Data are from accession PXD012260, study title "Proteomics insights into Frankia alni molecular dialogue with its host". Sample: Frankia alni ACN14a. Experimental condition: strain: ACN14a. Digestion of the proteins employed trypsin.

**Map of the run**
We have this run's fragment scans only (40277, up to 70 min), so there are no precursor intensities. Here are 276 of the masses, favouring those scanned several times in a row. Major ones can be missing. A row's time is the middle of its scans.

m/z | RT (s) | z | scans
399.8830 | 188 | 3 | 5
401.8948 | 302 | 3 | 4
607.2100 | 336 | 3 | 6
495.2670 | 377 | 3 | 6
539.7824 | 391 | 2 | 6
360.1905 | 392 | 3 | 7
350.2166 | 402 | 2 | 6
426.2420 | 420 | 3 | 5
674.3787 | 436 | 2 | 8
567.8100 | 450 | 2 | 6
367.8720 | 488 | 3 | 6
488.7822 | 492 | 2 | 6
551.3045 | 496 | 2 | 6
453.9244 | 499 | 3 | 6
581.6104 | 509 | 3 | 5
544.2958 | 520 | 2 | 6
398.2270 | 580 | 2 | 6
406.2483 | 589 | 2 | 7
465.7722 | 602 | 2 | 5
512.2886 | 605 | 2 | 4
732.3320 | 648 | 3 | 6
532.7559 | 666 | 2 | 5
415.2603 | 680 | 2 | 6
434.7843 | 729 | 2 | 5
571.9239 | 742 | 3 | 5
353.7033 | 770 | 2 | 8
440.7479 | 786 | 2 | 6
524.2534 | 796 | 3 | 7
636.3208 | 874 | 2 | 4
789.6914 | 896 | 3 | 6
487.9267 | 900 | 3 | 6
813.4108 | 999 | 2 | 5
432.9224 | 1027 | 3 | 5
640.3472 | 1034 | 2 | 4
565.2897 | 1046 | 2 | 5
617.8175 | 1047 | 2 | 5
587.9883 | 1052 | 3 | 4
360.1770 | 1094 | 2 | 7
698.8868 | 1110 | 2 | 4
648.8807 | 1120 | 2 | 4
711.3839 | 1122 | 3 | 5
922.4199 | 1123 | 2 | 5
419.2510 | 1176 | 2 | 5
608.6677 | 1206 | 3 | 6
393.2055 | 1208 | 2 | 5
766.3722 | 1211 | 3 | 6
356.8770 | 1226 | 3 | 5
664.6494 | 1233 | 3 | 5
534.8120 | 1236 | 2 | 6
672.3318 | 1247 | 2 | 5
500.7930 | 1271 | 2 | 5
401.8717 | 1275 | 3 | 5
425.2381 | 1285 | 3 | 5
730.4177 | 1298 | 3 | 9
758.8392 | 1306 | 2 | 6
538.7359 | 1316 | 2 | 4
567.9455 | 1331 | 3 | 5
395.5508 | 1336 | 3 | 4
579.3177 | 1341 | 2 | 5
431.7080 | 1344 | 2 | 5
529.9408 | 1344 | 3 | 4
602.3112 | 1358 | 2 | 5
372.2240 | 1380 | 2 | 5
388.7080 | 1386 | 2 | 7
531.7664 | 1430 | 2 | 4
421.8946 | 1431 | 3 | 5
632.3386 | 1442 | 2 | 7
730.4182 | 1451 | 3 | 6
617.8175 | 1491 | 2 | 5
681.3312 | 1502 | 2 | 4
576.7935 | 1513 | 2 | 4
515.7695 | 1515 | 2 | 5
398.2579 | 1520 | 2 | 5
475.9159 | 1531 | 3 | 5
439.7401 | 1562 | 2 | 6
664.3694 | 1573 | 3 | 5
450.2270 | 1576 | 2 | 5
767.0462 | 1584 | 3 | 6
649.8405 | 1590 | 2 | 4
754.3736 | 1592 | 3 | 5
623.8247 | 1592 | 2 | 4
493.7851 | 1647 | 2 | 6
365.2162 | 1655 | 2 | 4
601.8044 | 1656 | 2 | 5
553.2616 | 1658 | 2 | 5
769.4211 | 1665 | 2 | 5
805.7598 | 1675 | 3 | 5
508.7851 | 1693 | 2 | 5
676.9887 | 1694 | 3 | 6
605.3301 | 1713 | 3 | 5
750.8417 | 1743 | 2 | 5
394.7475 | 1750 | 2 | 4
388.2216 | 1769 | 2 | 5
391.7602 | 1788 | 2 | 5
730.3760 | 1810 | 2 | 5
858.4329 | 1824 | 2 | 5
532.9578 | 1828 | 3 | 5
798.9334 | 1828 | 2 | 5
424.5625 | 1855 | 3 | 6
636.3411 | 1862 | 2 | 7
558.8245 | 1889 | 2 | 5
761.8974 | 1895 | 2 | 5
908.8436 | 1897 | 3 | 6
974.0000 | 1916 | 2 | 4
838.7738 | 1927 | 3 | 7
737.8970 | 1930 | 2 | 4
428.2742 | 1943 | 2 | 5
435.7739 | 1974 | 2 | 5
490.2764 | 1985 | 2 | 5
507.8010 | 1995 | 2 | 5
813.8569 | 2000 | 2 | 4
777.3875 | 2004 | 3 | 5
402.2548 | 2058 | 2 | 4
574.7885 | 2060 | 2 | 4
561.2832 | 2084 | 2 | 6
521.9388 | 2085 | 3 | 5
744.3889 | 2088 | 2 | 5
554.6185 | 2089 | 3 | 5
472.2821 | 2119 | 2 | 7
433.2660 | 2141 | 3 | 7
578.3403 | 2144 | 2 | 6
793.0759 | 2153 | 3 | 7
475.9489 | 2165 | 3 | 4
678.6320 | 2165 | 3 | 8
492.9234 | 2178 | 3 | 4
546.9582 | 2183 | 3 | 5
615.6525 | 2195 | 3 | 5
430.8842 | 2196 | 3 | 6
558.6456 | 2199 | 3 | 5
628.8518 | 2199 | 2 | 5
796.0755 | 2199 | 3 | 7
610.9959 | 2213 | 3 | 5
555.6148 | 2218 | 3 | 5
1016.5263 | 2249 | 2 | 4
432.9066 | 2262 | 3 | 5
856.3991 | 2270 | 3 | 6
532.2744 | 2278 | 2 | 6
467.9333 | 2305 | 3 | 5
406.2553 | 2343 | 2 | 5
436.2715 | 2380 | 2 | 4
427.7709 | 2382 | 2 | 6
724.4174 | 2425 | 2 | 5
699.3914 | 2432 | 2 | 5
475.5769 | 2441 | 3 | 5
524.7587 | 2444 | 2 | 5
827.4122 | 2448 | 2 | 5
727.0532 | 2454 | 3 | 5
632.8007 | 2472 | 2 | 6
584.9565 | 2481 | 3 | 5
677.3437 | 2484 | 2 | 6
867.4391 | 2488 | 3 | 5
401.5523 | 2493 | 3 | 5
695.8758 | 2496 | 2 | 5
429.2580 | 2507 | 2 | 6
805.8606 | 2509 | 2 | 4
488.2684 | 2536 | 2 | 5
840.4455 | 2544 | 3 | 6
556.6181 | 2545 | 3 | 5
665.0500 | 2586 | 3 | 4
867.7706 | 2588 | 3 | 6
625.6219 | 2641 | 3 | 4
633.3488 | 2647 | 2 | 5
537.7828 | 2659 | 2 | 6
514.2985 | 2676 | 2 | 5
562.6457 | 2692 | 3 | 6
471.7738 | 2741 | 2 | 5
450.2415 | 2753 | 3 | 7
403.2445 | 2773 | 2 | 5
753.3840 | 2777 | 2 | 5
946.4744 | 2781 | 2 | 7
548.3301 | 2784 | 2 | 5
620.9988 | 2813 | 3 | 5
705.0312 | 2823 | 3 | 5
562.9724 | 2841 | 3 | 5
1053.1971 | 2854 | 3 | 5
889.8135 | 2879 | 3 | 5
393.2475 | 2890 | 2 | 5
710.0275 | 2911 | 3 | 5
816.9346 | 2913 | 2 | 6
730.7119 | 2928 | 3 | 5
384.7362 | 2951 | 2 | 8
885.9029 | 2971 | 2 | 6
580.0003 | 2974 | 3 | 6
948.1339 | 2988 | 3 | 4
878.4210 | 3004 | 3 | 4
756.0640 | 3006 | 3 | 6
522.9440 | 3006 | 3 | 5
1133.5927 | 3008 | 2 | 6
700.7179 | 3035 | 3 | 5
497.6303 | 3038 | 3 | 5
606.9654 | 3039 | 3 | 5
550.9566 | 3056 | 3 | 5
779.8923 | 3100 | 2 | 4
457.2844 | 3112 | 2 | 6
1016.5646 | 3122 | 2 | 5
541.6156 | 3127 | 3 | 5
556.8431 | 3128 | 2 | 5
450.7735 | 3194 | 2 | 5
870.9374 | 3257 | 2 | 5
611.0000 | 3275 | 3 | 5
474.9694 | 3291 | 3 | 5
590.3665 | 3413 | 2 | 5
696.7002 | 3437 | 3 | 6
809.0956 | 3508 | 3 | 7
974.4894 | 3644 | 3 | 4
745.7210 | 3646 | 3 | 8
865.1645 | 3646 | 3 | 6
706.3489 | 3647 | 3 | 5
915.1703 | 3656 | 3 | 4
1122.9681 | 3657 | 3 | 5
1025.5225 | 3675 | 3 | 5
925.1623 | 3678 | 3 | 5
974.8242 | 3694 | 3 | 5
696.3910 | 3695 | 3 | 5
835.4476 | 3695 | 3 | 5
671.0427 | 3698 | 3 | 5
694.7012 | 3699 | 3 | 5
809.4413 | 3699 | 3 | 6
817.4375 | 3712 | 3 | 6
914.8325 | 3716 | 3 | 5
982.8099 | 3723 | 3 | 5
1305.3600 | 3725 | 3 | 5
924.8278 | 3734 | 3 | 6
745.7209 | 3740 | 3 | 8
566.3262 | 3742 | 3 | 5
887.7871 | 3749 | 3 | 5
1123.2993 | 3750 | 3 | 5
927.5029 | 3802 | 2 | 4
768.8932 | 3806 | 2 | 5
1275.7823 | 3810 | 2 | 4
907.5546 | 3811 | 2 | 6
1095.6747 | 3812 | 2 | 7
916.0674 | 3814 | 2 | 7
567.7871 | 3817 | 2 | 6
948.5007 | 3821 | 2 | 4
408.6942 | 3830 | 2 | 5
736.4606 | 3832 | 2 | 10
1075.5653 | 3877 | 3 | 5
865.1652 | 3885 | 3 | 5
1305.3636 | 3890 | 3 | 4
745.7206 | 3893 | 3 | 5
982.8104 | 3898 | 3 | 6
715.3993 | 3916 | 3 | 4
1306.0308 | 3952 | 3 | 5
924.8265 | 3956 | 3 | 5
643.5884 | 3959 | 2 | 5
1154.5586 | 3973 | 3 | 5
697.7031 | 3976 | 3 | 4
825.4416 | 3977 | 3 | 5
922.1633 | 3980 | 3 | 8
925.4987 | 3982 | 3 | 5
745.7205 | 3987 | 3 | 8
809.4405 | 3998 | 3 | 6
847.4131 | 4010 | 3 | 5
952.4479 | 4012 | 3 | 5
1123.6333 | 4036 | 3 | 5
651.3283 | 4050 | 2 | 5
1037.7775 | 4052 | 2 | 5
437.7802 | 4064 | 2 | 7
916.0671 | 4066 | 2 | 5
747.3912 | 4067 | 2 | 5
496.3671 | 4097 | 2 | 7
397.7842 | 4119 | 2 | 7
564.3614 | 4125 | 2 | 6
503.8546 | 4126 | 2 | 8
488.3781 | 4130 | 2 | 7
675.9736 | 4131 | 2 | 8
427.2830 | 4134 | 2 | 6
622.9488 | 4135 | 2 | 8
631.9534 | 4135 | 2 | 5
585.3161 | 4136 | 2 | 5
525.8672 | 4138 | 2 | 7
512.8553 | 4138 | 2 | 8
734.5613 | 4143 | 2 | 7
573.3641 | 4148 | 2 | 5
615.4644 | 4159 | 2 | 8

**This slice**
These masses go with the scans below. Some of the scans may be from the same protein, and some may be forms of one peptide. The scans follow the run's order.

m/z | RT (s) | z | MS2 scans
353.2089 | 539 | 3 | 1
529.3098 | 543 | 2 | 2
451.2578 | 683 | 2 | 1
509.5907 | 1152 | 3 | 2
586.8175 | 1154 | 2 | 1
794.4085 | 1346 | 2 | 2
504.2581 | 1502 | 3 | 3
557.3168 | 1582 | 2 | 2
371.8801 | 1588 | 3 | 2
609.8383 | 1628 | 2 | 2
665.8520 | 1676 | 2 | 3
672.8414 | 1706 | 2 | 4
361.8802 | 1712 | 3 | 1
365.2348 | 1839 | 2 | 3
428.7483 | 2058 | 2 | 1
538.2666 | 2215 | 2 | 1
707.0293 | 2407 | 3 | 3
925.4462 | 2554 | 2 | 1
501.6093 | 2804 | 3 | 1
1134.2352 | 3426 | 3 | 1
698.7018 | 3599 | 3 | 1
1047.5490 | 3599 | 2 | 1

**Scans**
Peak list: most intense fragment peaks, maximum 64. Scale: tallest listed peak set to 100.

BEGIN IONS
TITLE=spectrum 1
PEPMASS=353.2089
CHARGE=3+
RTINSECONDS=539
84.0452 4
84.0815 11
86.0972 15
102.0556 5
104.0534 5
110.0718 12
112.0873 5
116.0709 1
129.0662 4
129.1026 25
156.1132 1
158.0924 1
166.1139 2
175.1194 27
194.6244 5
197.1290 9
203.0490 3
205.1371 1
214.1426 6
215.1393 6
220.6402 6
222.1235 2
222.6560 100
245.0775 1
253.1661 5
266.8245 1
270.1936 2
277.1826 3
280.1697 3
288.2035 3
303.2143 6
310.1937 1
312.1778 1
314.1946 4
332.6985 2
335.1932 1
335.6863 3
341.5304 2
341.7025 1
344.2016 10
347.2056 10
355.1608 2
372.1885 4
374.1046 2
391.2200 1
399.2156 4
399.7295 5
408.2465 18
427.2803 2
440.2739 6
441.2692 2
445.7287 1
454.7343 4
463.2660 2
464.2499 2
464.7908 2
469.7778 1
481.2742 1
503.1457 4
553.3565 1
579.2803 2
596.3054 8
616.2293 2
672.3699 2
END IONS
Shortlist:
- EIKQDIRR - secure, 99%
Peak identities: 175.1194 (y1), 166.1139 (y2^2), 222.6560 (y3^2), 280.1697 (y4^2), 344.2016 (y5^2), 408.2465 (y6^2), 464.7908 (y7^2), 310.1937 (y7^3), 158.0924 (y1-NH3), 314.1946 (y2-NH3), 427.2803 (y3-NH3), 214.1426 (y3-NH3^2), 335.1932 (y5-H2O^2), 335.6863 (y5-NH3^2), 399.7295 (y6-NH3^2), 481.2742 (b4-H2O), 596.3054 (b5-H2O), 102.0556 (a1), 215.1393 (a2), 347.2056 (precursor-H2O^3), 270.1936 (internal IR), 372.1885 (internal KQD), 84.0452 (E-H2O immonium), 84.0815 (K-NH3 immonium), 86.0972 (L/I immonium), 112.0873 (R-NH3 immonium)

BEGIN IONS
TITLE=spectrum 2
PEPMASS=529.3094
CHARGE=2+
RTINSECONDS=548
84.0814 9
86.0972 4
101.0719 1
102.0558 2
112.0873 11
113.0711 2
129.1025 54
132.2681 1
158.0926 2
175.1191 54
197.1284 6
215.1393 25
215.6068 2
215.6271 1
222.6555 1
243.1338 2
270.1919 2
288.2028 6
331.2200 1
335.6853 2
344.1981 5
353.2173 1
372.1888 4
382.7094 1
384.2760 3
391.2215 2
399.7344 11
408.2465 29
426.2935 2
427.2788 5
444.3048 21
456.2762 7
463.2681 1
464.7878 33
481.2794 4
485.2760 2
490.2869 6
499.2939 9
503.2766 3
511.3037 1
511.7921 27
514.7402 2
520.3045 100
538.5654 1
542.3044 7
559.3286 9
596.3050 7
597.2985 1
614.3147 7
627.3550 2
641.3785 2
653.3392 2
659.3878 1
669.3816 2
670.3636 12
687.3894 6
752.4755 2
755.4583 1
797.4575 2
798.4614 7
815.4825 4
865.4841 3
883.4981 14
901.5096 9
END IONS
The same neutral mass as scan 1, at another charge and at about the same time. Shared peaks include that scan's y1, y5^2, y6^2 and y7^2.
Shortlist:
- EIKQDIRR - secure, 99%
Peak identities: 175.1191 (y1), 331.2200 (y2), 444.3048 (y3), 559.3286 (y4), 687.3894 (y5), 344.1981 (y5^2), 815.4825 (y6), 408.2465 (y6^2), 464.7878 (y7^2), 243.1338 (b2), 614.3147 (b5), 883.4981 (b7), 158.0926 (y1-NH3), 426.2935 (y3-H2O), 427.2788 (y3-NH3), 542.3044 (y4-NH3), 669.3816 (y5-H2O), 670.3636 (y5-NH3), 335.6853 (y5-NH3^2), 798.4614 (y6-NH3), 399.7344 (y6-NH3^2), 456.2762 (y7-NH3^2), 353.2173 (b3-H2O), 481.2794 (b4-H2O), 596.3050 (b5-H2O), 865.4841 (b7-H2O), 102.0558 (a1), 215.1393 (a2), 520.3045 (precursor-H2O^2), 270.1919 (internal IR), 372.1888 (internal KQD), 84.0814 (K-NH3 immonium), 86.0972 (L/I immonium), 101.0719 (Q immonium), 112.0873 (R-NH3 immonium)

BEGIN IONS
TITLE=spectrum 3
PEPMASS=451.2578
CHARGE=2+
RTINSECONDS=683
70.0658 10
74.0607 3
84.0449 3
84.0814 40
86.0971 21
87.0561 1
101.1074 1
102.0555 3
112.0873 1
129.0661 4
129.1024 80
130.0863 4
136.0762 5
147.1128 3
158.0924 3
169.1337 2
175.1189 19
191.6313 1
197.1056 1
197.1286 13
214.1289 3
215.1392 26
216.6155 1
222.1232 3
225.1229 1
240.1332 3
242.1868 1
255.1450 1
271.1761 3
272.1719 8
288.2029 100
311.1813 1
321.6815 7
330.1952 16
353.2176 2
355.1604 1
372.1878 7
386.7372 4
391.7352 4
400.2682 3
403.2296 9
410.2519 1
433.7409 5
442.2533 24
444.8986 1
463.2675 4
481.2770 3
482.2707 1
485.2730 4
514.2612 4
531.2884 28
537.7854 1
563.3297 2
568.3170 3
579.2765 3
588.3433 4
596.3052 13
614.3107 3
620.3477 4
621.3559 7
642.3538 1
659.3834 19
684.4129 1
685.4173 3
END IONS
Against scan 2, the neutral mass is about 156.10 Da lighter. Recurring here: scan 2's b5 and y1. Moved by the same mass, divided by the ion's charge: that scan's y3 to 288.2029 (y2 here), y4 to 403.2296 (y3 here), y5 to 531.2884 (y4 here), y6 to 659.3834 (y5 here), y6^2 to 330.1952 (y5^2 here).
Shortlist:
- EIKQDIR - secure, 99%
Peak identities: 175.1189 (y1), 288.2029 (y2), 403.2296 (y3), 531.2884 (y4), 659.3834 (y5), 330.1952 (y5^2), 386.7372 (y6^2), 614.3107 (b5), 158.0924 (y1-NH3), 271.1761 (y2-NH3), 514.2612 (y4-NH3), 642.3538 (y5-NH3), 321.6815 (y5-NH3^2), 225.1229 (b2-H2O), 353.2176 (b3-H2O), 481.2770 (b4-H2O), 596.3052 (b5-H2O), 102.0555 (a1), 215.1392 (a2), 442.2533 (precursor-H2O^2), 242.1868 (internal IK), 372.1878 (internal KQD), 485.2730 (internal IKQD), 84.0449 (E-H2O immonium), 84.0814 (K-NH3 immonium), 86.0971 (L/I immonium), 101.1074 (K immonium), 112.0873 (R-NH3 immonium)
Likely interfering peptide: GRPVTGPGNRPLK [z=3] - 147.1128 (y1), 214.1289 (b2), 311.1813 (b3), 410.2519 (b4), 568.3170 (b6), 684.4129 (y6)

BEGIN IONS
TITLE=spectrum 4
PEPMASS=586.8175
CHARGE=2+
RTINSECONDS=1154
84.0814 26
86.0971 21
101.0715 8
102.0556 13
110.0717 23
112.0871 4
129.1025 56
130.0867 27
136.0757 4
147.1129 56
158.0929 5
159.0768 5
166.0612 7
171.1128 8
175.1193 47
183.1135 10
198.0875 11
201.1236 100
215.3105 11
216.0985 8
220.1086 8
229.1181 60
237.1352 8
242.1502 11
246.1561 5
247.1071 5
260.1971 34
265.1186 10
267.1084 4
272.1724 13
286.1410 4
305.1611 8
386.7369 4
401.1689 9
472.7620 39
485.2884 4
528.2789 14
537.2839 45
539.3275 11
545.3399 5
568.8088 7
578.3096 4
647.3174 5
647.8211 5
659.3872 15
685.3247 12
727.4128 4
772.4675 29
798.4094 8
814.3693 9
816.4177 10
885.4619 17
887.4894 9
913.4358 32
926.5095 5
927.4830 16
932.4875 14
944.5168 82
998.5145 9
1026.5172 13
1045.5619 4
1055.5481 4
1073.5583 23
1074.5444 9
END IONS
Shortlist:
- VEGDLNREIK - secure, 99%
Peak identities: 147.1129 (y1), 260.1971 (y2), 545.3399 (y4), 659.3872 (y5), 772.4675 (y6), 386.7369 (y6^2), 887.4894 (y7), 944.5168 (y8), 472.7620 (y8^2), 1073.5583 (y9), 537.2839 (y9^2), 229.1181 (b2), 286.1410 (b3), 401.1689 (b4), 913.4358 (b8), 1026.5172 (b9), 129.1025 (y1-H2O), 130.0867 (y1-NH3), 926.5095 (y8-H2O), 927.4830 (y8-NH3), 1055.5481 (y9-H2O), 528.2789 (y9-H2O^2), 201.1236 (a2), 578.3096 (precursor-NH3^2), 84.0814 (K-NH3 immonium), 86.0971 (L/I immonium), 102.0556 (E immonium), 112.0871 (R-NH3 immonium)

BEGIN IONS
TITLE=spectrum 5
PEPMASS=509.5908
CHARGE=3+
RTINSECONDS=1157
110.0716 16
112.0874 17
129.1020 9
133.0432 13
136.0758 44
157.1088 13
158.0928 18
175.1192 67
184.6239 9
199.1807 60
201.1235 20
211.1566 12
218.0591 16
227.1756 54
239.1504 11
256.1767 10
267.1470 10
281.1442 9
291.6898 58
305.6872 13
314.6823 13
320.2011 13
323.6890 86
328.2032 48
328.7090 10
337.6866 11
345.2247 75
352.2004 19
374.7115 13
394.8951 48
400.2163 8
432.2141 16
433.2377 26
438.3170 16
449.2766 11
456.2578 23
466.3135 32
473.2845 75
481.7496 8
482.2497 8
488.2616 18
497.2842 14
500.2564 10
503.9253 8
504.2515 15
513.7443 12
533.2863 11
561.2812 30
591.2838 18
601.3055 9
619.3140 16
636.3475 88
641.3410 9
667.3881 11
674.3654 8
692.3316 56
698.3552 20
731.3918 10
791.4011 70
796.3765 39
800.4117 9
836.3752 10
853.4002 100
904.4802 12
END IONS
Shortlist:
- RKM[Oxidation]EIGC[Carbamidomethyl]YQGLR - secure, 99%
Peak identities: 175.1192 (y1), 345.2247 (y3), 473.2845 (y4), 636.3475 (y5), 796.3765 (y6), 853.4002 (y7), 561.2812 (b4), 281.1442 (b4^2), 674.3654 (b5), 337.6866 (b5^2), 731.3918 (b6), 157.1088 (y1-H2O), 158.0928 (y1-NH3), 456.2578 (y4-NH3), 619.3140 (y5-NH3), 836.3752 (y7-NH3), 497.2842 (b4-CH4SO), 667.3881 (b6-CH4SO), 533.2863 (a4), 488.2616 (precursor-CH4SO^3), 218.0591 (internal GC[Carbamidomethyl]), 112.0874 (R-NH3 immonium), 133.0432 (C(cam) immonium), 136.0758 (Y immonium)

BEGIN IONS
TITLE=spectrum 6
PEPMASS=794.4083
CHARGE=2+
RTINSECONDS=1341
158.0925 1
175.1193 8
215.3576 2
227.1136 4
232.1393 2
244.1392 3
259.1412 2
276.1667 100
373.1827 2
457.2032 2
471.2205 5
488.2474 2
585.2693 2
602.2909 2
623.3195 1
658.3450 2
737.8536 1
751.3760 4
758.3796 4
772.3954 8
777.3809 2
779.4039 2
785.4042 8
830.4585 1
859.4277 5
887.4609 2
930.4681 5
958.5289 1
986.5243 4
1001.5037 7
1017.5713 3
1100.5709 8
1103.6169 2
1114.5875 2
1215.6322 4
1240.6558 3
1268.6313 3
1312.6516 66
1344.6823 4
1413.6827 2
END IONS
Shortlist:
- SRETLAATGVNPDTR - secure, 99%
Peak identities: 175.1193 (y1), 276.1667 (y2), 488.2474 (y4), 602.2909 (y5), 758.3796 (y7), 859.4277 (y8), 930.4681 (y9), 1001.5037 (y10), 1114.5875 (y11), 1215.6322 (y12), 1344.6823 (y13), 244.1392 (b2), 373.1827 (b3), 887.4609 (b9), 986.5243 (b10), 1100.5709 (b11), 1312.6516 (b13), 158.0925 (y1-NH3), 259.1412 (y2-NH3), 471.2205 (y4-NH3), 585.2693 (y5-NH3), 227.1136 (b2-NH3), 457.2032 (b4-NH3), 958.5289 (a10), 785.4042 (precursor-H2O^2)

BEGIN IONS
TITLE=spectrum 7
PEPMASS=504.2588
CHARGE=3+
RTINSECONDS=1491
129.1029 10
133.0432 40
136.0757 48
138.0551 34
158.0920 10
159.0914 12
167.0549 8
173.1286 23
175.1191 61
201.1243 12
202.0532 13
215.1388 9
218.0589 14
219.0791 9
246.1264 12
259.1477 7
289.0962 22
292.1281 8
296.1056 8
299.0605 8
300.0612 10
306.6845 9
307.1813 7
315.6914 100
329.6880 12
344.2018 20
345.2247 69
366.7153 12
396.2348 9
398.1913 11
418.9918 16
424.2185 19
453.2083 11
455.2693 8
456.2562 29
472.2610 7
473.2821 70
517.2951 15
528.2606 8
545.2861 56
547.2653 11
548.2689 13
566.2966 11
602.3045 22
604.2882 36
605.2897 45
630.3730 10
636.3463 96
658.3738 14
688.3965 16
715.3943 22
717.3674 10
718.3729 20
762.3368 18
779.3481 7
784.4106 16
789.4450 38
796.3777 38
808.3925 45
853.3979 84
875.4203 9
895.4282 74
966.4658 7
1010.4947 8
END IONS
Against scan 5, this peptide measures about 16.00 Da lighter. The peaks in common include scan 5's y1, y3, y4, y5, y6 and y7. Moved by the same mass, divided by the ion's charge: scan 5's b4 to 545.2861, b5 to 658.3738, b5^2 to 329.6880, b6 to 715.3943.
Shortlist:
- RKMEIGC[Carbamidomethyl]YQGLR - secure, 99%
Peak identities: 175.1191 (y1), 345.2247 (y3), 473.2821 (y4), 636.3463 (y5), 796.3777 (y6), 853.3979 (y7), 548.2689 (y9^2), 545.2861 (b4), 658.3738 (b5), 329.6880 (b5^2), 715.3943 (b6), 875.4203 (b7), 158.0920 (y1-NH3), 455.2693 (y4-H2O), 456.2562 (y4-NH3), 779.3481 (y6-NH3), 528.2606 (b4-NH3), 517.2951 (a4), 630.3730 (a5), 218.0589 (internal GC[Carbamidomethyl]), 292.1281 (internal YQ), 133.0432 (C(cam) immonium), 136.0757 (Y immonium)

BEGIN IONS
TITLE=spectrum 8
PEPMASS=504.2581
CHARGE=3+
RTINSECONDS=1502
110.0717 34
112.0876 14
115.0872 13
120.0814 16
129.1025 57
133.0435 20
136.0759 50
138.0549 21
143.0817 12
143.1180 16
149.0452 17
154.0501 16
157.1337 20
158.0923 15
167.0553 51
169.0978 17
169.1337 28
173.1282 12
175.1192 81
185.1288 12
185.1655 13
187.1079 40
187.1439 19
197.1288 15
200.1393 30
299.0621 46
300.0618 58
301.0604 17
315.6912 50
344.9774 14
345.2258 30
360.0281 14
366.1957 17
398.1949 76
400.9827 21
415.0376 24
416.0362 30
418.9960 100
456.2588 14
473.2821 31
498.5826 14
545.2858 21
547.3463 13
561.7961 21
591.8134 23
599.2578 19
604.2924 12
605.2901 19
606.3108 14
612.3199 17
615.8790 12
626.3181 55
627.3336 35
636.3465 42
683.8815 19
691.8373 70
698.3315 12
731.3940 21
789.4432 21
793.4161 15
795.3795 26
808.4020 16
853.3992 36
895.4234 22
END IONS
Same precursor as scan 7 and at about the same time. The peaks in common include scan 7's b4, y1, y3, y4, y5 and y7.
Shortlist:
- RKMEIGC[Carbamidomethyl]YQGLR - probable, 95%
Peak identities: 175.1192 (y1), 345.2258 (y3), 473.2821 (y4), 636.3465 (y5), 853.3992 (y7), 545.2858 (b4), 158.0923 (y1-NH3), 456.2588 (y4-NH3), 498.5826 (precursor-NH3^3), 112.0876 (R-NH3 immonium), 133.0435 (C(cam) immonium), 136.0759 (Y immonium)

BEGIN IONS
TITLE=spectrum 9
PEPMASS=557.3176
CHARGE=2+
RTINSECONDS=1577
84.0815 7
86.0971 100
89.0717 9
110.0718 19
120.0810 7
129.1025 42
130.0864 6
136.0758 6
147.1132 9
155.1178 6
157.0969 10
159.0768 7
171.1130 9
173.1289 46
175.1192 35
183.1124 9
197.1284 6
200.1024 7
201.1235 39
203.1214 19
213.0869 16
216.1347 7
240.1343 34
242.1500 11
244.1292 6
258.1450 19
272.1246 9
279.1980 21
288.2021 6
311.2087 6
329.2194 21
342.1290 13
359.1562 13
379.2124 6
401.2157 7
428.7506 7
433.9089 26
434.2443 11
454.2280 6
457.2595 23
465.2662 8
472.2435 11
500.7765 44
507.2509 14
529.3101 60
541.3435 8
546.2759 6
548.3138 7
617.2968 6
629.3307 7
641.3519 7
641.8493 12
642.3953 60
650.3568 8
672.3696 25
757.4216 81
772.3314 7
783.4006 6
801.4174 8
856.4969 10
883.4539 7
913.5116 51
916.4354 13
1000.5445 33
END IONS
Shortlist:
- LSGVDLPREK - secure, 99%
Peak identities: 147.1132 (y1), 529.3101 (y4), 642.3953 (y5), 757.4216 (y6), 379.2124 (y6^2), 856.4969 (y7), 428.7506 (y7^2), 913.5116 (y8), 457.2595 (y8^2), 1000.5445 (y9), 500.7765 (y9^2), 201.1235 (b2), 258.1450 (b3), 472.2435 (b5), 129.1025 (y1-H2O), 130.0864 (y1-NH3), 183.1124 (b2-H2O), 240.1343 (b3-H2O), 454.2280 (b5-H2O), 173.1289 (a2), 548.3138 (precursor-H2O^2), 157.0969 (internal GV), 244.1292 (internal SGV), 272.1246 (internal GVD), 359.1562 (internal SGVD), 84.0815 (K-NH3 immonium), 86.0971 (L/I immonium)

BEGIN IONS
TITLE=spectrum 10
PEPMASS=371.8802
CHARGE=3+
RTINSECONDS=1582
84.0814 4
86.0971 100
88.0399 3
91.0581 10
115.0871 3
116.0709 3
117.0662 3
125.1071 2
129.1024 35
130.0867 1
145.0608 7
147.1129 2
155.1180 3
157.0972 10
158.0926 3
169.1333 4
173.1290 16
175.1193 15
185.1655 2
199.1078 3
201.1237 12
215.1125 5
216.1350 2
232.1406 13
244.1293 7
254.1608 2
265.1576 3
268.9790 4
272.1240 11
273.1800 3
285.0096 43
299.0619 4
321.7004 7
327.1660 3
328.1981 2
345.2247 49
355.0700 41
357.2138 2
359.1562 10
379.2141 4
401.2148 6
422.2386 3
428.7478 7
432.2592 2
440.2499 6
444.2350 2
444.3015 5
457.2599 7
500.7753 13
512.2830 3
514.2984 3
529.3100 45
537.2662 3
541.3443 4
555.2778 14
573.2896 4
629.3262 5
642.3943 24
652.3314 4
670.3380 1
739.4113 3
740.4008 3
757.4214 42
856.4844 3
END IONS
The same neutral mass as scan 9, at another charge and at about the same time. Shared peaks include that scan's y4, y5, y6, y6^2, y7, y7^2, y8^2 and y9^2.
Shortlist:
- LSGVDLPREK - secure, 99%
Peak identities: 147.1129 (y1), 432.2592 (y3), 529.3100 (y4), 265.1576 (y4^2), 642.3943 (y5), 321.7004 (y5^2), 757.4214 (y6), 379.2141 (y6^2), 856.4844 (y7), 428.7478 (y7^2), 457.2599 (y8^2), 500.7753 (y9^2), 201.1237 (b2), 357.2138 (b4), 129.1024 (y1-H2O), 130.0867 (y1-NH3), 512.2830 (y4-NH3), 739.4113 (y6-H2O), 740.4008 (y6-NH3), 173.1290 (a2), 117.0662 (internal SG-CO), 145.0608 (internal SG), 157.0972 (internal GV), 244.1293 (internal SGV), 254.1608 (internal PR), 272.1240 (internal GVD), 359.1562 (internal SGVD), 84.0814 (K-NH3 immonium), 86.0971 (L/I immonium), 88.0399 (D immonium)
Likely interfering peptide: ESKLDPVIGR [z=3] - 175.1193 (y1), 232.1406 (y2), 345.2247 (y3), 541.3443 (y5), 573.2896 (b5), 670.3380 (b6)

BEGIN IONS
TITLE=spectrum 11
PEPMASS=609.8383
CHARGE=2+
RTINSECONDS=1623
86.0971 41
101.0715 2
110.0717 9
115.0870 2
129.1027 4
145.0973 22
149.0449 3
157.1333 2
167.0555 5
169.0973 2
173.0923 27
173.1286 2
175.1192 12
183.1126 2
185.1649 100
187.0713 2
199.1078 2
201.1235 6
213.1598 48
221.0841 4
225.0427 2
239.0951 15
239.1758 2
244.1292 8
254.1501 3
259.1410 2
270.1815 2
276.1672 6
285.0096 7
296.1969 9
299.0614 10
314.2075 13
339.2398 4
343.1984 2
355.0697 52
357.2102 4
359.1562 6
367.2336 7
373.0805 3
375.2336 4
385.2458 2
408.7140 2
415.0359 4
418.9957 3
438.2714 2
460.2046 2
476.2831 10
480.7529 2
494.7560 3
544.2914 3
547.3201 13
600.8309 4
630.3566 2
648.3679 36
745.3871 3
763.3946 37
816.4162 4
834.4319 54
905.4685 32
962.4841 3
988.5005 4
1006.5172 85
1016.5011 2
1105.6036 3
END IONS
Shortlist:
- LVTAADTATVTR - secure, 99%
Peak identities: 175.1192 (y1), 276.1672 (y2), 375.2336 (y3), 476.2831 (y4), 547.3201 (y5), 648.3679 (y6), 763.3946 (y7), 834.4319 (y8), 905.4685 (y9), 1006.5172 (y10), 213.1598 (b2), 314.2075 (b3), 385.2458 (b4), 259.1410 (y2-NH3), 630.3566 (y6-H2O), 745.3871 (y7-H2O), 816.4162 (y8-H2O), 408.7140 (y8-H2O^2), 988.5005 (y10-H2O), 494.7560 (y10-H2O^2), 544.2914 (y11-H2O^2), 296.1969 (b3-H2O), 367.2336 (b4-H2O), 438.2714 (b5-H2O), 185.1649 (a2), 600.8309 (precursor-H2O^2), 145.0973 (internal TA-CO), 173.0923 (internal TA), 173.1286 (internal VT-CO), 183.1126 (internal VT-H2O), 187.0713 (internal AD), 201.1235 (internal VT), 244.1292 (internal TAA), 343.1984 (internal VTAA), 359.1562 (internal TAAD), 86.0971 (L/I immonium)

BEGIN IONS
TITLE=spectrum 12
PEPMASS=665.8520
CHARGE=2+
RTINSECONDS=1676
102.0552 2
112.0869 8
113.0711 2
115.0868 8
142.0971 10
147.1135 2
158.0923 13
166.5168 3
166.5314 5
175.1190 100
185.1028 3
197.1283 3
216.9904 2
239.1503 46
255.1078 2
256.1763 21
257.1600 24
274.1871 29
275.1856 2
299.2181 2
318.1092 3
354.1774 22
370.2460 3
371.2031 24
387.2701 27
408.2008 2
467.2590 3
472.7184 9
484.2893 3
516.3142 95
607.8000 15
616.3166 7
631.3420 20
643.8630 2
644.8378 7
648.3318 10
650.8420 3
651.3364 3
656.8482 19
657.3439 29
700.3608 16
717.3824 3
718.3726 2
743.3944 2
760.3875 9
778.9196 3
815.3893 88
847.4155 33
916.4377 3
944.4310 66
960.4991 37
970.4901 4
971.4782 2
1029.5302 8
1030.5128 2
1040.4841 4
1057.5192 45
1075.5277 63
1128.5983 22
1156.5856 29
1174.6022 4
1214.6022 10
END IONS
Shortlist:
- VRDLSEDEIVR - secure, 99%
Peak identities: 175.1190 (y1), 274.1871 (y2), 387.2701 (y3), 516.3142 (y4), 631.3420 (y5), 760.3875 (y6), 847.4155 (y7), 960.4991 (y8), 1075.5277 (y9), 616.3166 (y10^2), 256.1763 (b2), 371.2031 (b3), 484.2893 (b4), 700.3608 (b6), 815.3893 (b7), 408.2008 (b7^2), 944.4310 (b8), 472.7184 (b8^2), 1057.5192 (b9), 1156.5856 (b10), 158.0923 (y1-NH3), 257.1600 (y2-NH3), 370.2460 (y3-NH3), 1214.6022 (y10-NH3), 607.8000 (y10-NH3^2), 239.1503 (b2-NH3), 354.1774 (b3-NH3), 467.2590 (b4-NH3), 1040.4841 (b9-NH3), 916.4377 (a8), 656.8482 (precursor-H2O^2), 657.3439 (precursor-NH3^2), 102.0552 (E immonium), 112.0869 (R-NH3 immonium)

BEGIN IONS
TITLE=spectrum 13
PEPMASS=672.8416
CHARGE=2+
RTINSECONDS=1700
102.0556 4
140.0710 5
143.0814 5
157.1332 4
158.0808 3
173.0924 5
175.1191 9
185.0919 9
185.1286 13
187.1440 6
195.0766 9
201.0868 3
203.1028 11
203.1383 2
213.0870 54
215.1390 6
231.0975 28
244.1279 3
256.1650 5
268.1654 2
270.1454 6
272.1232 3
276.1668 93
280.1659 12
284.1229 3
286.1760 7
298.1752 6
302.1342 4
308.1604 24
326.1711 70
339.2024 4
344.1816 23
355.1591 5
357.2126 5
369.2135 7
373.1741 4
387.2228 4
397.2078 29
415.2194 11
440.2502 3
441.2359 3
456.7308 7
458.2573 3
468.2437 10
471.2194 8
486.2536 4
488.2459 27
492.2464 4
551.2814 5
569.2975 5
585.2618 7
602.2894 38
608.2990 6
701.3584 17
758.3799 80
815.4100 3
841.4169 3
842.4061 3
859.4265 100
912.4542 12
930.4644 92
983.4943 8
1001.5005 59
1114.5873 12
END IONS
Compared with scan 6, the neutral mass is about 243.13 Da lighter. Shared peaks include scan 6's y2, y4, y5, y7, y8, y9, y10 and y11.
Shortlist:
- ETLAATGVNPDTR - secure, 99%
Peak identities: 175.1191 (y1), 276.1668 (y2), 488.2459 (y4), 602.2894 (y5), 701.3584 (y6), 758.3799 (y7), 859.4265 (y8), 930.4644 (y9), 1001.5005 (y10), 1114.5873 (y11), 231.0975 (b2), 344.1816 (b3), 415.2194 (b4), 486.2536 (b5), 471.2194 (y4-NH3), 585.2618 (y5-NH3), 841.4169 (y8-H2O), 842.4061 (y8-NH3), 912.4542 (y9-H2O), 456.7308 (y9-H2O^2), 983.4943 (y10-H2O), 492.2464 (y10-H2O^2), 213.0870 (b2-H2O), 326.1711 (b3-H2O), 397.2078 (b4-H2O), 468.2437 (b5-H2O), 569.2975 (b6-H2O), 102.0556 (a1), 203.1028 (a2), 387.2228 (a4), 143.0814 (internal AA), 157.1332 (internal LA-CO), 173.0924 (internal AT), 185.1286 (internal LA), 187.1440 (internal TL-CO), 215.1390 (internal TL), 244.1279 (internal AAT), 256.1650 (internal LAA), 268.1654 (internal TLA-H2O), 286.1760 (internal TLA), 357.2126 (internal TLAA)

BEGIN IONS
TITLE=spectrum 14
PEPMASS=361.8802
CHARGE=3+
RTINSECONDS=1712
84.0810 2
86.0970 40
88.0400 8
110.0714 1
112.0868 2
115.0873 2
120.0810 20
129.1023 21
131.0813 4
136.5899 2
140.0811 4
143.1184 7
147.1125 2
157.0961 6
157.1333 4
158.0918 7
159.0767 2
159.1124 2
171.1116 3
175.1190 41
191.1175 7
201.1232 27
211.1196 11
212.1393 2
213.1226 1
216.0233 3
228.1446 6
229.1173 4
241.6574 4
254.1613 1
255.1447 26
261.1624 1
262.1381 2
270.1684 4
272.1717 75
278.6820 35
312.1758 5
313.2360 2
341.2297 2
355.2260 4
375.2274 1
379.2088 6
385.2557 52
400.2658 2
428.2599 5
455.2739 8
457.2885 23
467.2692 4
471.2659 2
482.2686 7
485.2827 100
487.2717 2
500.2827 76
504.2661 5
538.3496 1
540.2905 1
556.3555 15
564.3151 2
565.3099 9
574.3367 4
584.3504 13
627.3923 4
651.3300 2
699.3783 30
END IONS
Shortlist:
- ARLSGVDLPR - secure, 99%
Peak identities: 175.1190 (y1), 272.1717 (y2), 136.5899 (y2^2), 385.2557 (y3), 500.2827 (y4), 228.1446 (b2), 341.2297 (b3), 428.2599 (b4), 485.2827 (b5), 584.3504 (b6), 699.3783 (b7), 158.0918 (y1-NH3), 254.1613 (y2-H2O), 255.1447 (y2-NH3), 482.2686 (y4-H2O), 211.1196 (b2-NH3), 467.2692 (b5-H2O), 313.2360 (a3), 400.2658 (a4), 457.2885 (a5), 556.3555 (a6), 129.1023 (internal GV-CO), 157.0961 (internal GV), 201.1232 (internal LS), 229.1173 (internal DL), 86.0970 (L/I immonium), 88.0400 (D immonium), 112.0868 (R-NH3 immonium)

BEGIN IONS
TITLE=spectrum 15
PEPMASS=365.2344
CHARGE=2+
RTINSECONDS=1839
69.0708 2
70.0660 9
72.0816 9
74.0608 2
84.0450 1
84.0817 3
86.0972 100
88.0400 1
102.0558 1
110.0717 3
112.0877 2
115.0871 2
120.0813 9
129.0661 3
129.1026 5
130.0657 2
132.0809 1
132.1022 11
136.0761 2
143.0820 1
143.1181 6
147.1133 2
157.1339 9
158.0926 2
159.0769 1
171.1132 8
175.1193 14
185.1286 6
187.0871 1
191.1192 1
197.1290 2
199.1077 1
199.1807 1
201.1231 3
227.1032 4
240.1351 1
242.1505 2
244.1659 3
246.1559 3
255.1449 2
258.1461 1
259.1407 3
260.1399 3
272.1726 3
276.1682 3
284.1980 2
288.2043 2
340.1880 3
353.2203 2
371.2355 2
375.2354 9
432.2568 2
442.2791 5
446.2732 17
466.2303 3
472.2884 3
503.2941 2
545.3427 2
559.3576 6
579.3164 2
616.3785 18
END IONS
Shortlist:
- LGLAVTR - secure, 99%
Peak identities: 175.1193 (y1), 276.1682 (y2), 375.2354 (y3), 446.2732 (y4), 559.3576 (y5), 616.3785 (y6), 171.1132 (b2), 284.1980 (b3), 158.0926 (y1-NH3), 259.1407 (y2-NH3), 143.1181 (a2), 157.1339 (internal LA-CO), 185.1286 (internal LA), 201.1231 (internal VT), 242.1505 (internal GLA), 72.0816 (V immonium), 74.0608 (T immonium), 86.0972 (L/I immonium), 112.0877 (R-NH3 immonium)

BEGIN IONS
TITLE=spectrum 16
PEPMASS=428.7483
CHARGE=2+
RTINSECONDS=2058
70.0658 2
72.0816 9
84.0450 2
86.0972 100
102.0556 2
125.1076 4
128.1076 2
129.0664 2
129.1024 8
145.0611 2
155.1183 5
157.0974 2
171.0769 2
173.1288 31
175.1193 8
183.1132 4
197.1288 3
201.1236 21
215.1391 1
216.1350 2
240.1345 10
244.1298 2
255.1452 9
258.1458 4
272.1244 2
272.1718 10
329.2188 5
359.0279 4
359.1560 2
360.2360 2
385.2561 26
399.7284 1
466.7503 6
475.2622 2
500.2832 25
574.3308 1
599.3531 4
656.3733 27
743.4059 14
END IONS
Relative to scan 14, this peptide measures about 227.14 Da lighter. The peaks in common include scan 14's y1, y2, y3 and y4. Shifted by that mass: that scan's b4 to 201.1236 (b2 here), b5 to 258.1458 (b3 here).
Shortlist:
- LSGVDLPR - secure, 99%
Peak identities: 175.1193 (y1), 272.1718 (y2), 385.2561 (y3), 500.2832 (y4), 599.3531 (y5), 656.3733 (y6), 743.4059 (y7), 201.1236 (b2), 258.1458 (b3), 255.1452 (y2-NH3), 183.1132 (b2-H2O), 240.1345 (b3-H2O), 173.1288 (a2), 129.1024 (internal GV-CO), 145.0611 (internal SG), 157.0974 (internal GV), 244.1298 (internal SGV), 272.1244 (internal GVD), 359.1560 (internal SGVD), 70.0658 (P immonium), 72.0816 (V immonium), 86.0972 (L/I immonium)

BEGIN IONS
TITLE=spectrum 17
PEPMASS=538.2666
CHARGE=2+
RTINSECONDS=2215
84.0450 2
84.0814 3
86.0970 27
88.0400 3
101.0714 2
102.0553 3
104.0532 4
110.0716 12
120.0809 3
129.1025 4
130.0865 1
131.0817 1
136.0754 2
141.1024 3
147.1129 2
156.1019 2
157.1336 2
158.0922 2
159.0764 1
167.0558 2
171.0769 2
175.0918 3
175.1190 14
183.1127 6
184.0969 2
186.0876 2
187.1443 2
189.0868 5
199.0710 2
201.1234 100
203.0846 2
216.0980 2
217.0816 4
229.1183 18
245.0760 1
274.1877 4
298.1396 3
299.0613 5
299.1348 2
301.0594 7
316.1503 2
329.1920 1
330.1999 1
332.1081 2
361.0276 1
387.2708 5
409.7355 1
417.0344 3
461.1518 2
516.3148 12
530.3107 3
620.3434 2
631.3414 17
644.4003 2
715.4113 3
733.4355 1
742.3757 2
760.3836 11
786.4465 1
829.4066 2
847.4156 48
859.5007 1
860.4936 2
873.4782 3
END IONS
Against scan 12, the neutral mass is about 255.17 Da lighter. Shared peaks include scan 12's y1, y2, y3, y4, y5, y6 and y7. Moved by the same mass: scan 12's b4 to 229.1183 (b2 here).
Shortlist:
- DLSEDEIVR - secure, 99%
Peak identities: 175.1190 (y1), 274.1877 (y2), 387.2708 (y3), 516.3148 (y4), 631.3414 (y5), 760.3836 (y6), 847.4156 (y7), 229.1183 (b2), 316.1503 (b3), 158.0922 (y1-NH3), 742.3757 (y6-H2O), 829.4066 (y7-H2O), 298.1396 (b3-H2O), 88.0400 (a1), 201.1234 (a2), 189.0868 (internal SE-CO), 199.0710 (internal SE-H2O), 217.0816 (internal SE), 245.0760 (internal ED), 332.1081 (internal SED), 461.1518 (internal SEDE), 84.0450 (E-H2O immonium), 86.0970 (L/I immonium), 102.0553 (E immonium)

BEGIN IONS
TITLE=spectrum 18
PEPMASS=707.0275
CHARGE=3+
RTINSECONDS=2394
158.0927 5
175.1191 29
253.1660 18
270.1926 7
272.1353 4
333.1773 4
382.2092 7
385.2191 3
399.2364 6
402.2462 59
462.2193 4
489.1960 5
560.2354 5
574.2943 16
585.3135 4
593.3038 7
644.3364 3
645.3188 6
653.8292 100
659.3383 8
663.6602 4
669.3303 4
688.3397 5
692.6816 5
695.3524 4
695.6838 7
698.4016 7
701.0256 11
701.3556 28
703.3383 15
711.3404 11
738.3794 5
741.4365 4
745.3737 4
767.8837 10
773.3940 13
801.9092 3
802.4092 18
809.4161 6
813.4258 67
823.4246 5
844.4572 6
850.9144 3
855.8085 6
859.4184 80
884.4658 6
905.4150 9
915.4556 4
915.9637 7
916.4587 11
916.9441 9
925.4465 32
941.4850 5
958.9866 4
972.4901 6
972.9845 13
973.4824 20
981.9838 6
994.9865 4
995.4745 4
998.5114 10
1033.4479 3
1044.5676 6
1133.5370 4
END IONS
Shortlist:
- LREWIDANYRVEGDLNR - secure, 99%
Peak identities: 175.1191 (y1), 402.2462 (y3), 574.2943 (y5), 703.3383 (y6), 802.4092 (y7), 653.8292 (y11^2), 711.3404 (y12^2), 767.8837 (y13^2), 925.4465 (y15^2), 669.3303 (y16^3), 270.1926 (b2), 399.2364 (b3), 585.3135 (b4), 698.4016 (b5), 813.4258 (b6), 884.4658 (b7), 998.5114 (b8), 659.3383 (b10^2), 773.3940 (b12^2), 801.9092 (b13^2), 859.4184 (b14^2), 915.9637 (b15^2), 972.9845 (b16^2), 158.0927 (y1-NH3), 272.1353 (y2-NH3), 385.2191 (y3-NH3), 941.4850 (y8-NH3), 645.3188 (y11-NH3^2), 994.9865 (y16-NH3^2), 253.1660 (b2-NH3), 382.2092 (b3-NH3), 850.9144 (b14-NH3^2), 701.0256 (precursor-H2O^3), 701.3556 (precursor-NH3^3), 916.4587 (b15^2+i), 973.4824 (b16^2+i)

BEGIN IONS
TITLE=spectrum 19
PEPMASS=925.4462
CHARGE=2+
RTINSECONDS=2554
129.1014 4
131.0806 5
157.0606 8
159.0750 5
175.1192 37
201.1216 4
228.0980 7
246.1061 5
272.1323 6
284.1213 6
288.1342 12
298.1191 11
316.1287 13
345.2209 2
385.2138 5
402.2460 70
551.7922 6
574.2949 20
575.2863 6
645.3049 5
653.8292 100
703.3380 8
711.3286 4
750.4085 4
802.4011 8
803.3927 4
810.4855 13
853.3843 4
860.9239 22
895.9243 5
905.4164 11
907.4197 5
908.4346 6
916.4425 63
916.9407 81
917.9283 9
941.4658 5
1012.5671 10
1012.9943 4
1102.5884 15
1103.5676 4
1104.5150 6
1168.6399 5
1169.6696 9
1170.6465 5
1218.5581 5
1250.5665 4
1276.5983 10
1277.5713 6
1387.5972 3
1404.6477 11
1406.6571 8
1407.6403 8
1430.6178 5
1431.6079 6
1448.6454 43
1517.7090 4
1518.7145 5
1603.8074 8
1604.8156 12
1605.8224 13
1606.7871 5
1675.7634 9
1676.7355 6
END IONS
Compared with scan 18, this peptide measures about 269.18 Da lighter. Shared peaks include that scan's y1, y3, y5, y6, y7 and y11^2. Shifted by that mass: that scan's b4 to 316.1287 (b2 here).
Shortlist:
- EWIDANYRVEGDLNR - secure, 99%
Peak identities: 175.1192 (y1), 402.2460 (y3), 574.2949 (y5), 703.3380 (y6), 802.4011 (y7), 653.8292 (y11^2), 860.9239 (y14^2), 316.1287 (b2), 1276.5983 (b10), 1448.6454 (b12), 1675.7634 (b14), 272.1323 (y2-NH3), 1103.5676 (y9-H2O), 1404.6477 (y12-NH3), 298.1191 (b2-H2O), 1431.6079 (b12-NH3), 288.1342 (a2), 916.4425 (precursor-H2O^2), 916.9407 (precursor-NH3^2)

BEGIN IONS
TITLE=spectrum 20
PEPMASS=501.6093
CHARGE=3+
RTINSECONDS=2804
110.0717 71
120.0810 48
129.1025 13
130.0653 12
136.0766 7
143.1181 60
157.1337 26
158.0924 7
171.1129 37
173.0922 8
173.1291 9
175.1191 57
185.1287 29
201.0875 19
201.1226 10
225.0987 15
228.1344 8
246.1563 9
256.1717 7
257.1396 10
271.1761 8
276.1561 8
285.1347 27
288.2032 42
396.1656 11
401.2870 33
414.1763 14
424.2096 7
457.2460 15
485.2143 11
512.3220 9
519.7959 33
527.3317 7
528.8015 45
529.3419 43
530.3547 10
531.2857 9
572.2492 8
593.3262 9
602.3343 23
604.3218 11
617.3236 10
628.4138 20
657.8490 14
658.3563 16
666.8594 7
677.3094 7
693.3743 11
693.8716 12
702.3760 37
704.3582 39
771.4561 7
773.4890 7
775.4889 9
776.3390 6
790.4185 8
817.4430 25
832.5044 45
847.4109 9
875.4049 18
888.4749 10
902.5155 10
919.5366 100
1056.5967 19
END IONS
Shortlist:
- VAEFHSGFVQLIR - secure, 99%
Peak identities: 175.1191 (y1), 288.2032 (y2), 401.2870 (y3), 529.3419 (y4), 628.4138 (y5), 775.4889 (y6), 832.5044 (y7), 919.5366 (y8), 1056.5967 (y9), 528.8015 (y9^2), 602.3343 (y10^2), 666.8594 (y11^2), 702.3760 (y12^2), 171.1129 (b2), 875.4049 (b8), 158.0924 (y1-NH3), 271.1761 (y2-NH3), 512.3220 (y4-NH3), 902.5155 (y8-NH3), 519.7959 (y9-H2O^2), 593.3262 (y10-H2O^2), 657.8490 (y11-H2O^2), 693.3743 (y12-H2O^2), 143.1181 (a2), 847.4109 (a8), 173.0922 (internal AE-CO), 201.0875 (internal AE), 225.0987 (internal HS), 228.1344 (internal VQ), 257.1396 (internal FH-CO), 285.1347 (internal FH), 396.1656 (internal EFH-H2O), 414.1763 (internal EFH), 485.2143 (internal AEFH), 110.0717 (H immonium), 120.0810 (F immonium), 658.3563 (y11-H2O^2+i), 693.8716 (y12-H2O^2+i)
Likely interfering peptide: LAISVDDLR [z=2] - 185.1287 (b2), 617.3236 (y5), 704.3582 (y6), 817.4430 (y7), 888.4749 (y8)

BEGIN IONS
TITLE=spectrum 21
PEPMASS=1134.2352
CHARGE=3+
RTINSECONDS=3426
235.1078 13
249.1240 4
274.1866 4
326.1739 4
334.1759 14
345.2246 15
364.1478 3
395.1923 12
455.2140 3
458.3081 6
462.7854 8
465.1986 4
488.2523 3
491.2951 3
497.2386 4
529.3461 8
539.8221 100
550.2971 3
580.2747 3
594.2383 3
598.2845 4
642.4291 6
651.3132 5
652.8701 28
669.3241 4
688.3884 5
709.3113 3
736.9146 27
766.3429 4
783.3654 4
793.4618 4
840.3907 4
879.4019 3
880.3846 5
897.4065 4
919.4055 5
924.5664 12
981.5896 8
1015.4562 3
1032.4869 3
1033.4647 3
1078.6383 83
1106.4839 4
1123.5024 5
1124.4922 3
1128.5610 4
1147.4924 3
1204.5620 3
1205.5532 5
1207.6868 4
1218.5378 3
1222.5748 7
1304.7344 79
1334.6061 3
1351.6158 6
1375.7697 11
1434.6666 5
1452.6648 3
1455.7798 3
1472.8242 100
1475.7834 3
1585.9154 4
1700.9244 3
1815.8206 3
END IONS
Shortlist:
- AYVYTANGGPEVETFTDLPAPEPGPGQLAIAVR - secure, 99%
Peak identities: 274.1866 (y2), 345.2246 (y3), 458.3081 (y4), 529.3461 (y5), 642.4291 (y6), 924.5664 (y9), 462.7854 (y9^2), 981.5896 (y10), 491.2951 (y10^2), 1078.6383 (y11), 539.8221 (y11^2), 1207.6868 (y12), 1304.7344 (y13), 652.8701 (y13^2), 1375.7697 (y14), 688.3884 (y14^2), 1472.8242 (y15), 736.9146 (y15^2), 1585.9154 (y16), 793.4618 (y16^2), 1700.9244 (y17), 235.1078 (b2), 334.1759 (b3), 497.2386 (b4), 598.2845 (b5), 669.3241 (b6), 783.3654 (b7), 840.3907 (b8), 897.4065 (b9), 1123.5024 (b11), 1222.5748 (b12), 1351.6158 (b13), 1452.6648 (b14), 1815.8206 (b17), 580.2747 (b5-H2O), 651.3132 (b6-H2O), 766.3429 (b7-NH3), 879.4019 (b9-H2O), 880.3846 (b9-NH3), 1106.4839 (b11-NH3), 1204.5620 (b12-H2O), 1205.5532 (b12-NH3), 1434.6666 (b14-H2O), 1128.5610 (precursor-NH3^3), 249.1240 (internal TF), 326.1739 (internal PEV), 364.1478 (internal FTD), 395.1923 (internal PAPE), 455.2140 (internal PEVE), 465.1986 (internal TFTD), 550.2971 (internal PGPGQL)

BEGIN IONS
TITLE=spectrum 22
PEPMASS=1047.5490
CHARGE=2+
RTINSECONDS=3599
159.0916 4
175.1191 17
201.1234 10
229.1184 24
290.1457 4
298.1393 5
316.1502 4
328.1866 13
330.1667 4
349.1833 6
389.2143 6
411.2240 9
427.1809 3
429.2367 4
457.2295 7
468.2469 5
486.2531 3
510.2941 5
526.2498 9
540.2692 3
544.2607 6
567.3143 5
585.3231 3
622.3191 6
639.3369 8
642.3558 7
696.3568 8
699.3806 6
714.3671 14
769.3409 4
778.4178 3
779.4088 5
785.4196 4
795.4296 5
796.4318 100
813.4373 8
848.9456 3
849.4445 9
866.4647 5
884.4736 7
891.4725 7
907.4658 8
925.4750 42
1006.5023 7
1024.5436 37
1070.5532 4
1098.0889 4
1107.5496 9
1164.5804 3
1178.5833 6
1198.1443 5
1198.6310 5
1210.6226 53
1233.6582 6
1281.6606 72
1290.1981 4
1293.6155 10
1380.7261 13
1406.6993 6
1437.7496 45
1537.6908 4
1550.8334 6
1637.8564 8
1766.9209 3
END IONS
Shortlist:
- DLVESLGVAWVEPGPGVVDR - secure, 99%
Peak identities: 175.1191 (y1), 290.1457 (y2), 389.2143 (y3), 642.3558 (y6), 699.3806 (y7), 796.4318 (y8), 925.4750 (y9), 1024.5436 (y10), 1210.6226 (y11), 1281.6606 (y12), 1380.7261 (y13), 1437.7496 (y14), 1550.8334 (y15), 1637.8564 (y16), 1766.9209 (y17), 229.1184 (b2), 328.1866 (b3), 457.2295 (b4), 544.2607 (b5), 714.3671 (b7), 813.4373 (b8), 884.4736 (b9), 1070.5532 (b10), 778.4178 (y8-H2O), 779.4088 (y8-NH3), 907.4658 (y9-H2O), 526.2498 (b5-H2O), 639.3369 (b6-H2O), 696.3568 (b7-H2O), 795.4296 (b8-H2O), 866.4647 (b9-H2O), 201.1234 (a2), 429.2367 (a4), 298.1393 (internal VES-H2O), 316.1502 (internal VES), 330.1667 (internal ESL), 468.2469 (internal PGVVD), 159.0916 (W immonium)

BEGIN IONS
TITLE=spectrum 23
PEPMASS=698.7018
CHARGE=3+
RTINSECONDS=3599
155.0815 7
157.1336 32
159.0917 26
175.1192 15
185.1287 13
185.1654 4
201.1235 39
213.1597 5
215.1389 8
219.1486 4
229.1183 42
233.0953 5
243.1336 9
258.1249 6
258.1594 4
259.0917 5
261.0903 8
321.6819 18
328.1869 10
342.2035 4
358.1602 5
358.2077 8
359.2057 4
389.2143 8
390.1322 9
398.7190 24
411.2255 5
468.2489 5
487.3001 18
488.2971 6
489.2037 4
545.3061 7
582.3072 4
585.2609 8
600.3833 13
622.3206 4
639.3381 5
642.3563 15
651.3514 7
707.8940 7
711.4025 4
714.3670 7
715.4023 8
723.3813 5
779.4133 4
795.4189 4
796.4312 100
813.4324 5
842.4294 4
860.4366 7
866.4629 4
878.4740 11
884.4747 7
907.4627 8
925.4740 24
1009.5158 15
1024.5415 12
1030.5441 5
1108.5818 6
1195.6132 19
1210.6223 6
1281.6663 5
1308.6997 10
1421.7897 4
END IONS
Same neutral mass as scan 22, in a different charge state and at about the same time. Recurring here: scan 22's y1, y3, y6, y8, y9, y10, y11 and y12.
Shortlist:
- DLVESLGVAWVEPGPGVVDR - secure, 99%
Peak identities: 175.1192 (y1), 389.2143 (y3), 545.3061 (y5), 642.3563 (y6), 321.6819 (y6^2), 796.4312 (y8), 398.7190 (y8^2), 925.4740 (y9), 1024.5415 (y10), 1210.6223 (y11), 1281.6663 (y12), 229.1183 (b2), 328.1869 (b3), 714.3670 (b7), 813.4324 (b8), 884.4747 (b9), 907.4627 (y9-H2O), 639.3381 (b6-H2O), 795.4189 (b8-H2O), 866.4629 (b9-H2O), 201.1235 (a2), 155.0815 (internal PG), 185.1654 (internal LV-CO), 213.1597 (internal LV), 258.1249 (internal AW), 342.2035 (internal LVE), 468.2489 (internal PGVVD), 159.0917 (W immonium)

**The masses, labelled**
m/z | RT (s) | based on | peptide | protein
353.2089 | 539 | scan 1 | EIKQDIRR | rpsM
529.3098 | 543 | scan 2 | EIKQDIRR | rpsM
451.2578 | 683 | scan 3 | EIKQDIR | rpsM
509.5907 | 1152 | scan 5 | RKM[Oxidation]EIGC[Carbamidomethyl]YQGLR | rpsM
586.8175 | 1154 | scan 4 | VEGDLNREIK | rpsM
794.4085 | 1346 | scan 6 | SRETLAATGVNPDTR | rpsM
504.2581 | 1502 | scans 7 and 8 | RKMEIGC[Carbamidomethyl]YQGLR | rpsM
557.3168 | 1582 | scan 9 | LSGVDLPREK | rpsM
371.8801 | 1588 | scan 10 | LSGVDLPREK | rpsM
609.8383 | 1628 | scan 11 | LVTAADTATVTR | Zinc-binding NADP-dependent dehydrogenase (Q0RGA1)
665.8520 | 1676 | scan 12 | VRDLSEDEIVR | rpsM
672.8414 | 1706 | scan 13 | ETLAATGVNPDTR | rpsM
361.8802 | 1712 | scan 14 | ARLSGVDLPR | rpsM
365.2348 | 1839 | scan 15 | LGLAVTR | Transcriptional regulatory protein TetR family (Q0RSC8)
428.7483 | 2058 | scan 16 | LSGVDLPR | rpsM
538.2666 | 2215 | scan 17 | DLSEDEIVR | rpsM
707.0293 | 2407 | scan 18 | LREWIDANYRVEGDLNR | rpsM
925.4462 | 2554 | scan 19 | EWIDANYRVEGDLNR | rpsM
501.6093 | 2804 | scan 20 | VAEFHSGFVQLIR | Transcriptional regulatory protein TetR family (Q0RSC8)
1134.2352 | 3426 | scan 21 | AYVYTANGGPEVETFTDLPAPEPGPGQLAIAVR | Zinc-binding NADP-dependent dehydrogenase (Q0RGA1)
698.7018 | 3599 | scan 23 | DLVESLGVAWVEPGPGVVDR | Zinc-binding NADP-dependent dehydrogenase (Q0RGA1)
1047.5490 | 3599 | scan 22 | DLVESLGVAWVEPGPGVVDR | Zinc-binding NADP-dependent dehydrogenase (Q0RGA1)

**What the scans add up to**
- Scans 1, 2, 3, 4, 5, 6, 7, 8, 9, 10, 12, 13, 14, 16, 17, 18 and 19: 13 peptides of Small ribosomal subunit protein uS13 (rpsM, Q0RRP6). These scans cover residues 2-13 and 30-91 of its 126 residues.
- Scans 11, 21, 22 and 23: 3 peptides of Zinc-binding NADP-dependent dehydrogenase (FRAAL4847, Q0RGA1). These scans cover residues 11-43, 187-206 and 249-260 of its 322 residues.
- Scans 15 and 20: 2 peptides of Transcriptional regulatory protein TetR family (FRAAL0868, Q0RSC8). These scans cover residues 137-149 and 205-211 of its 223 residues.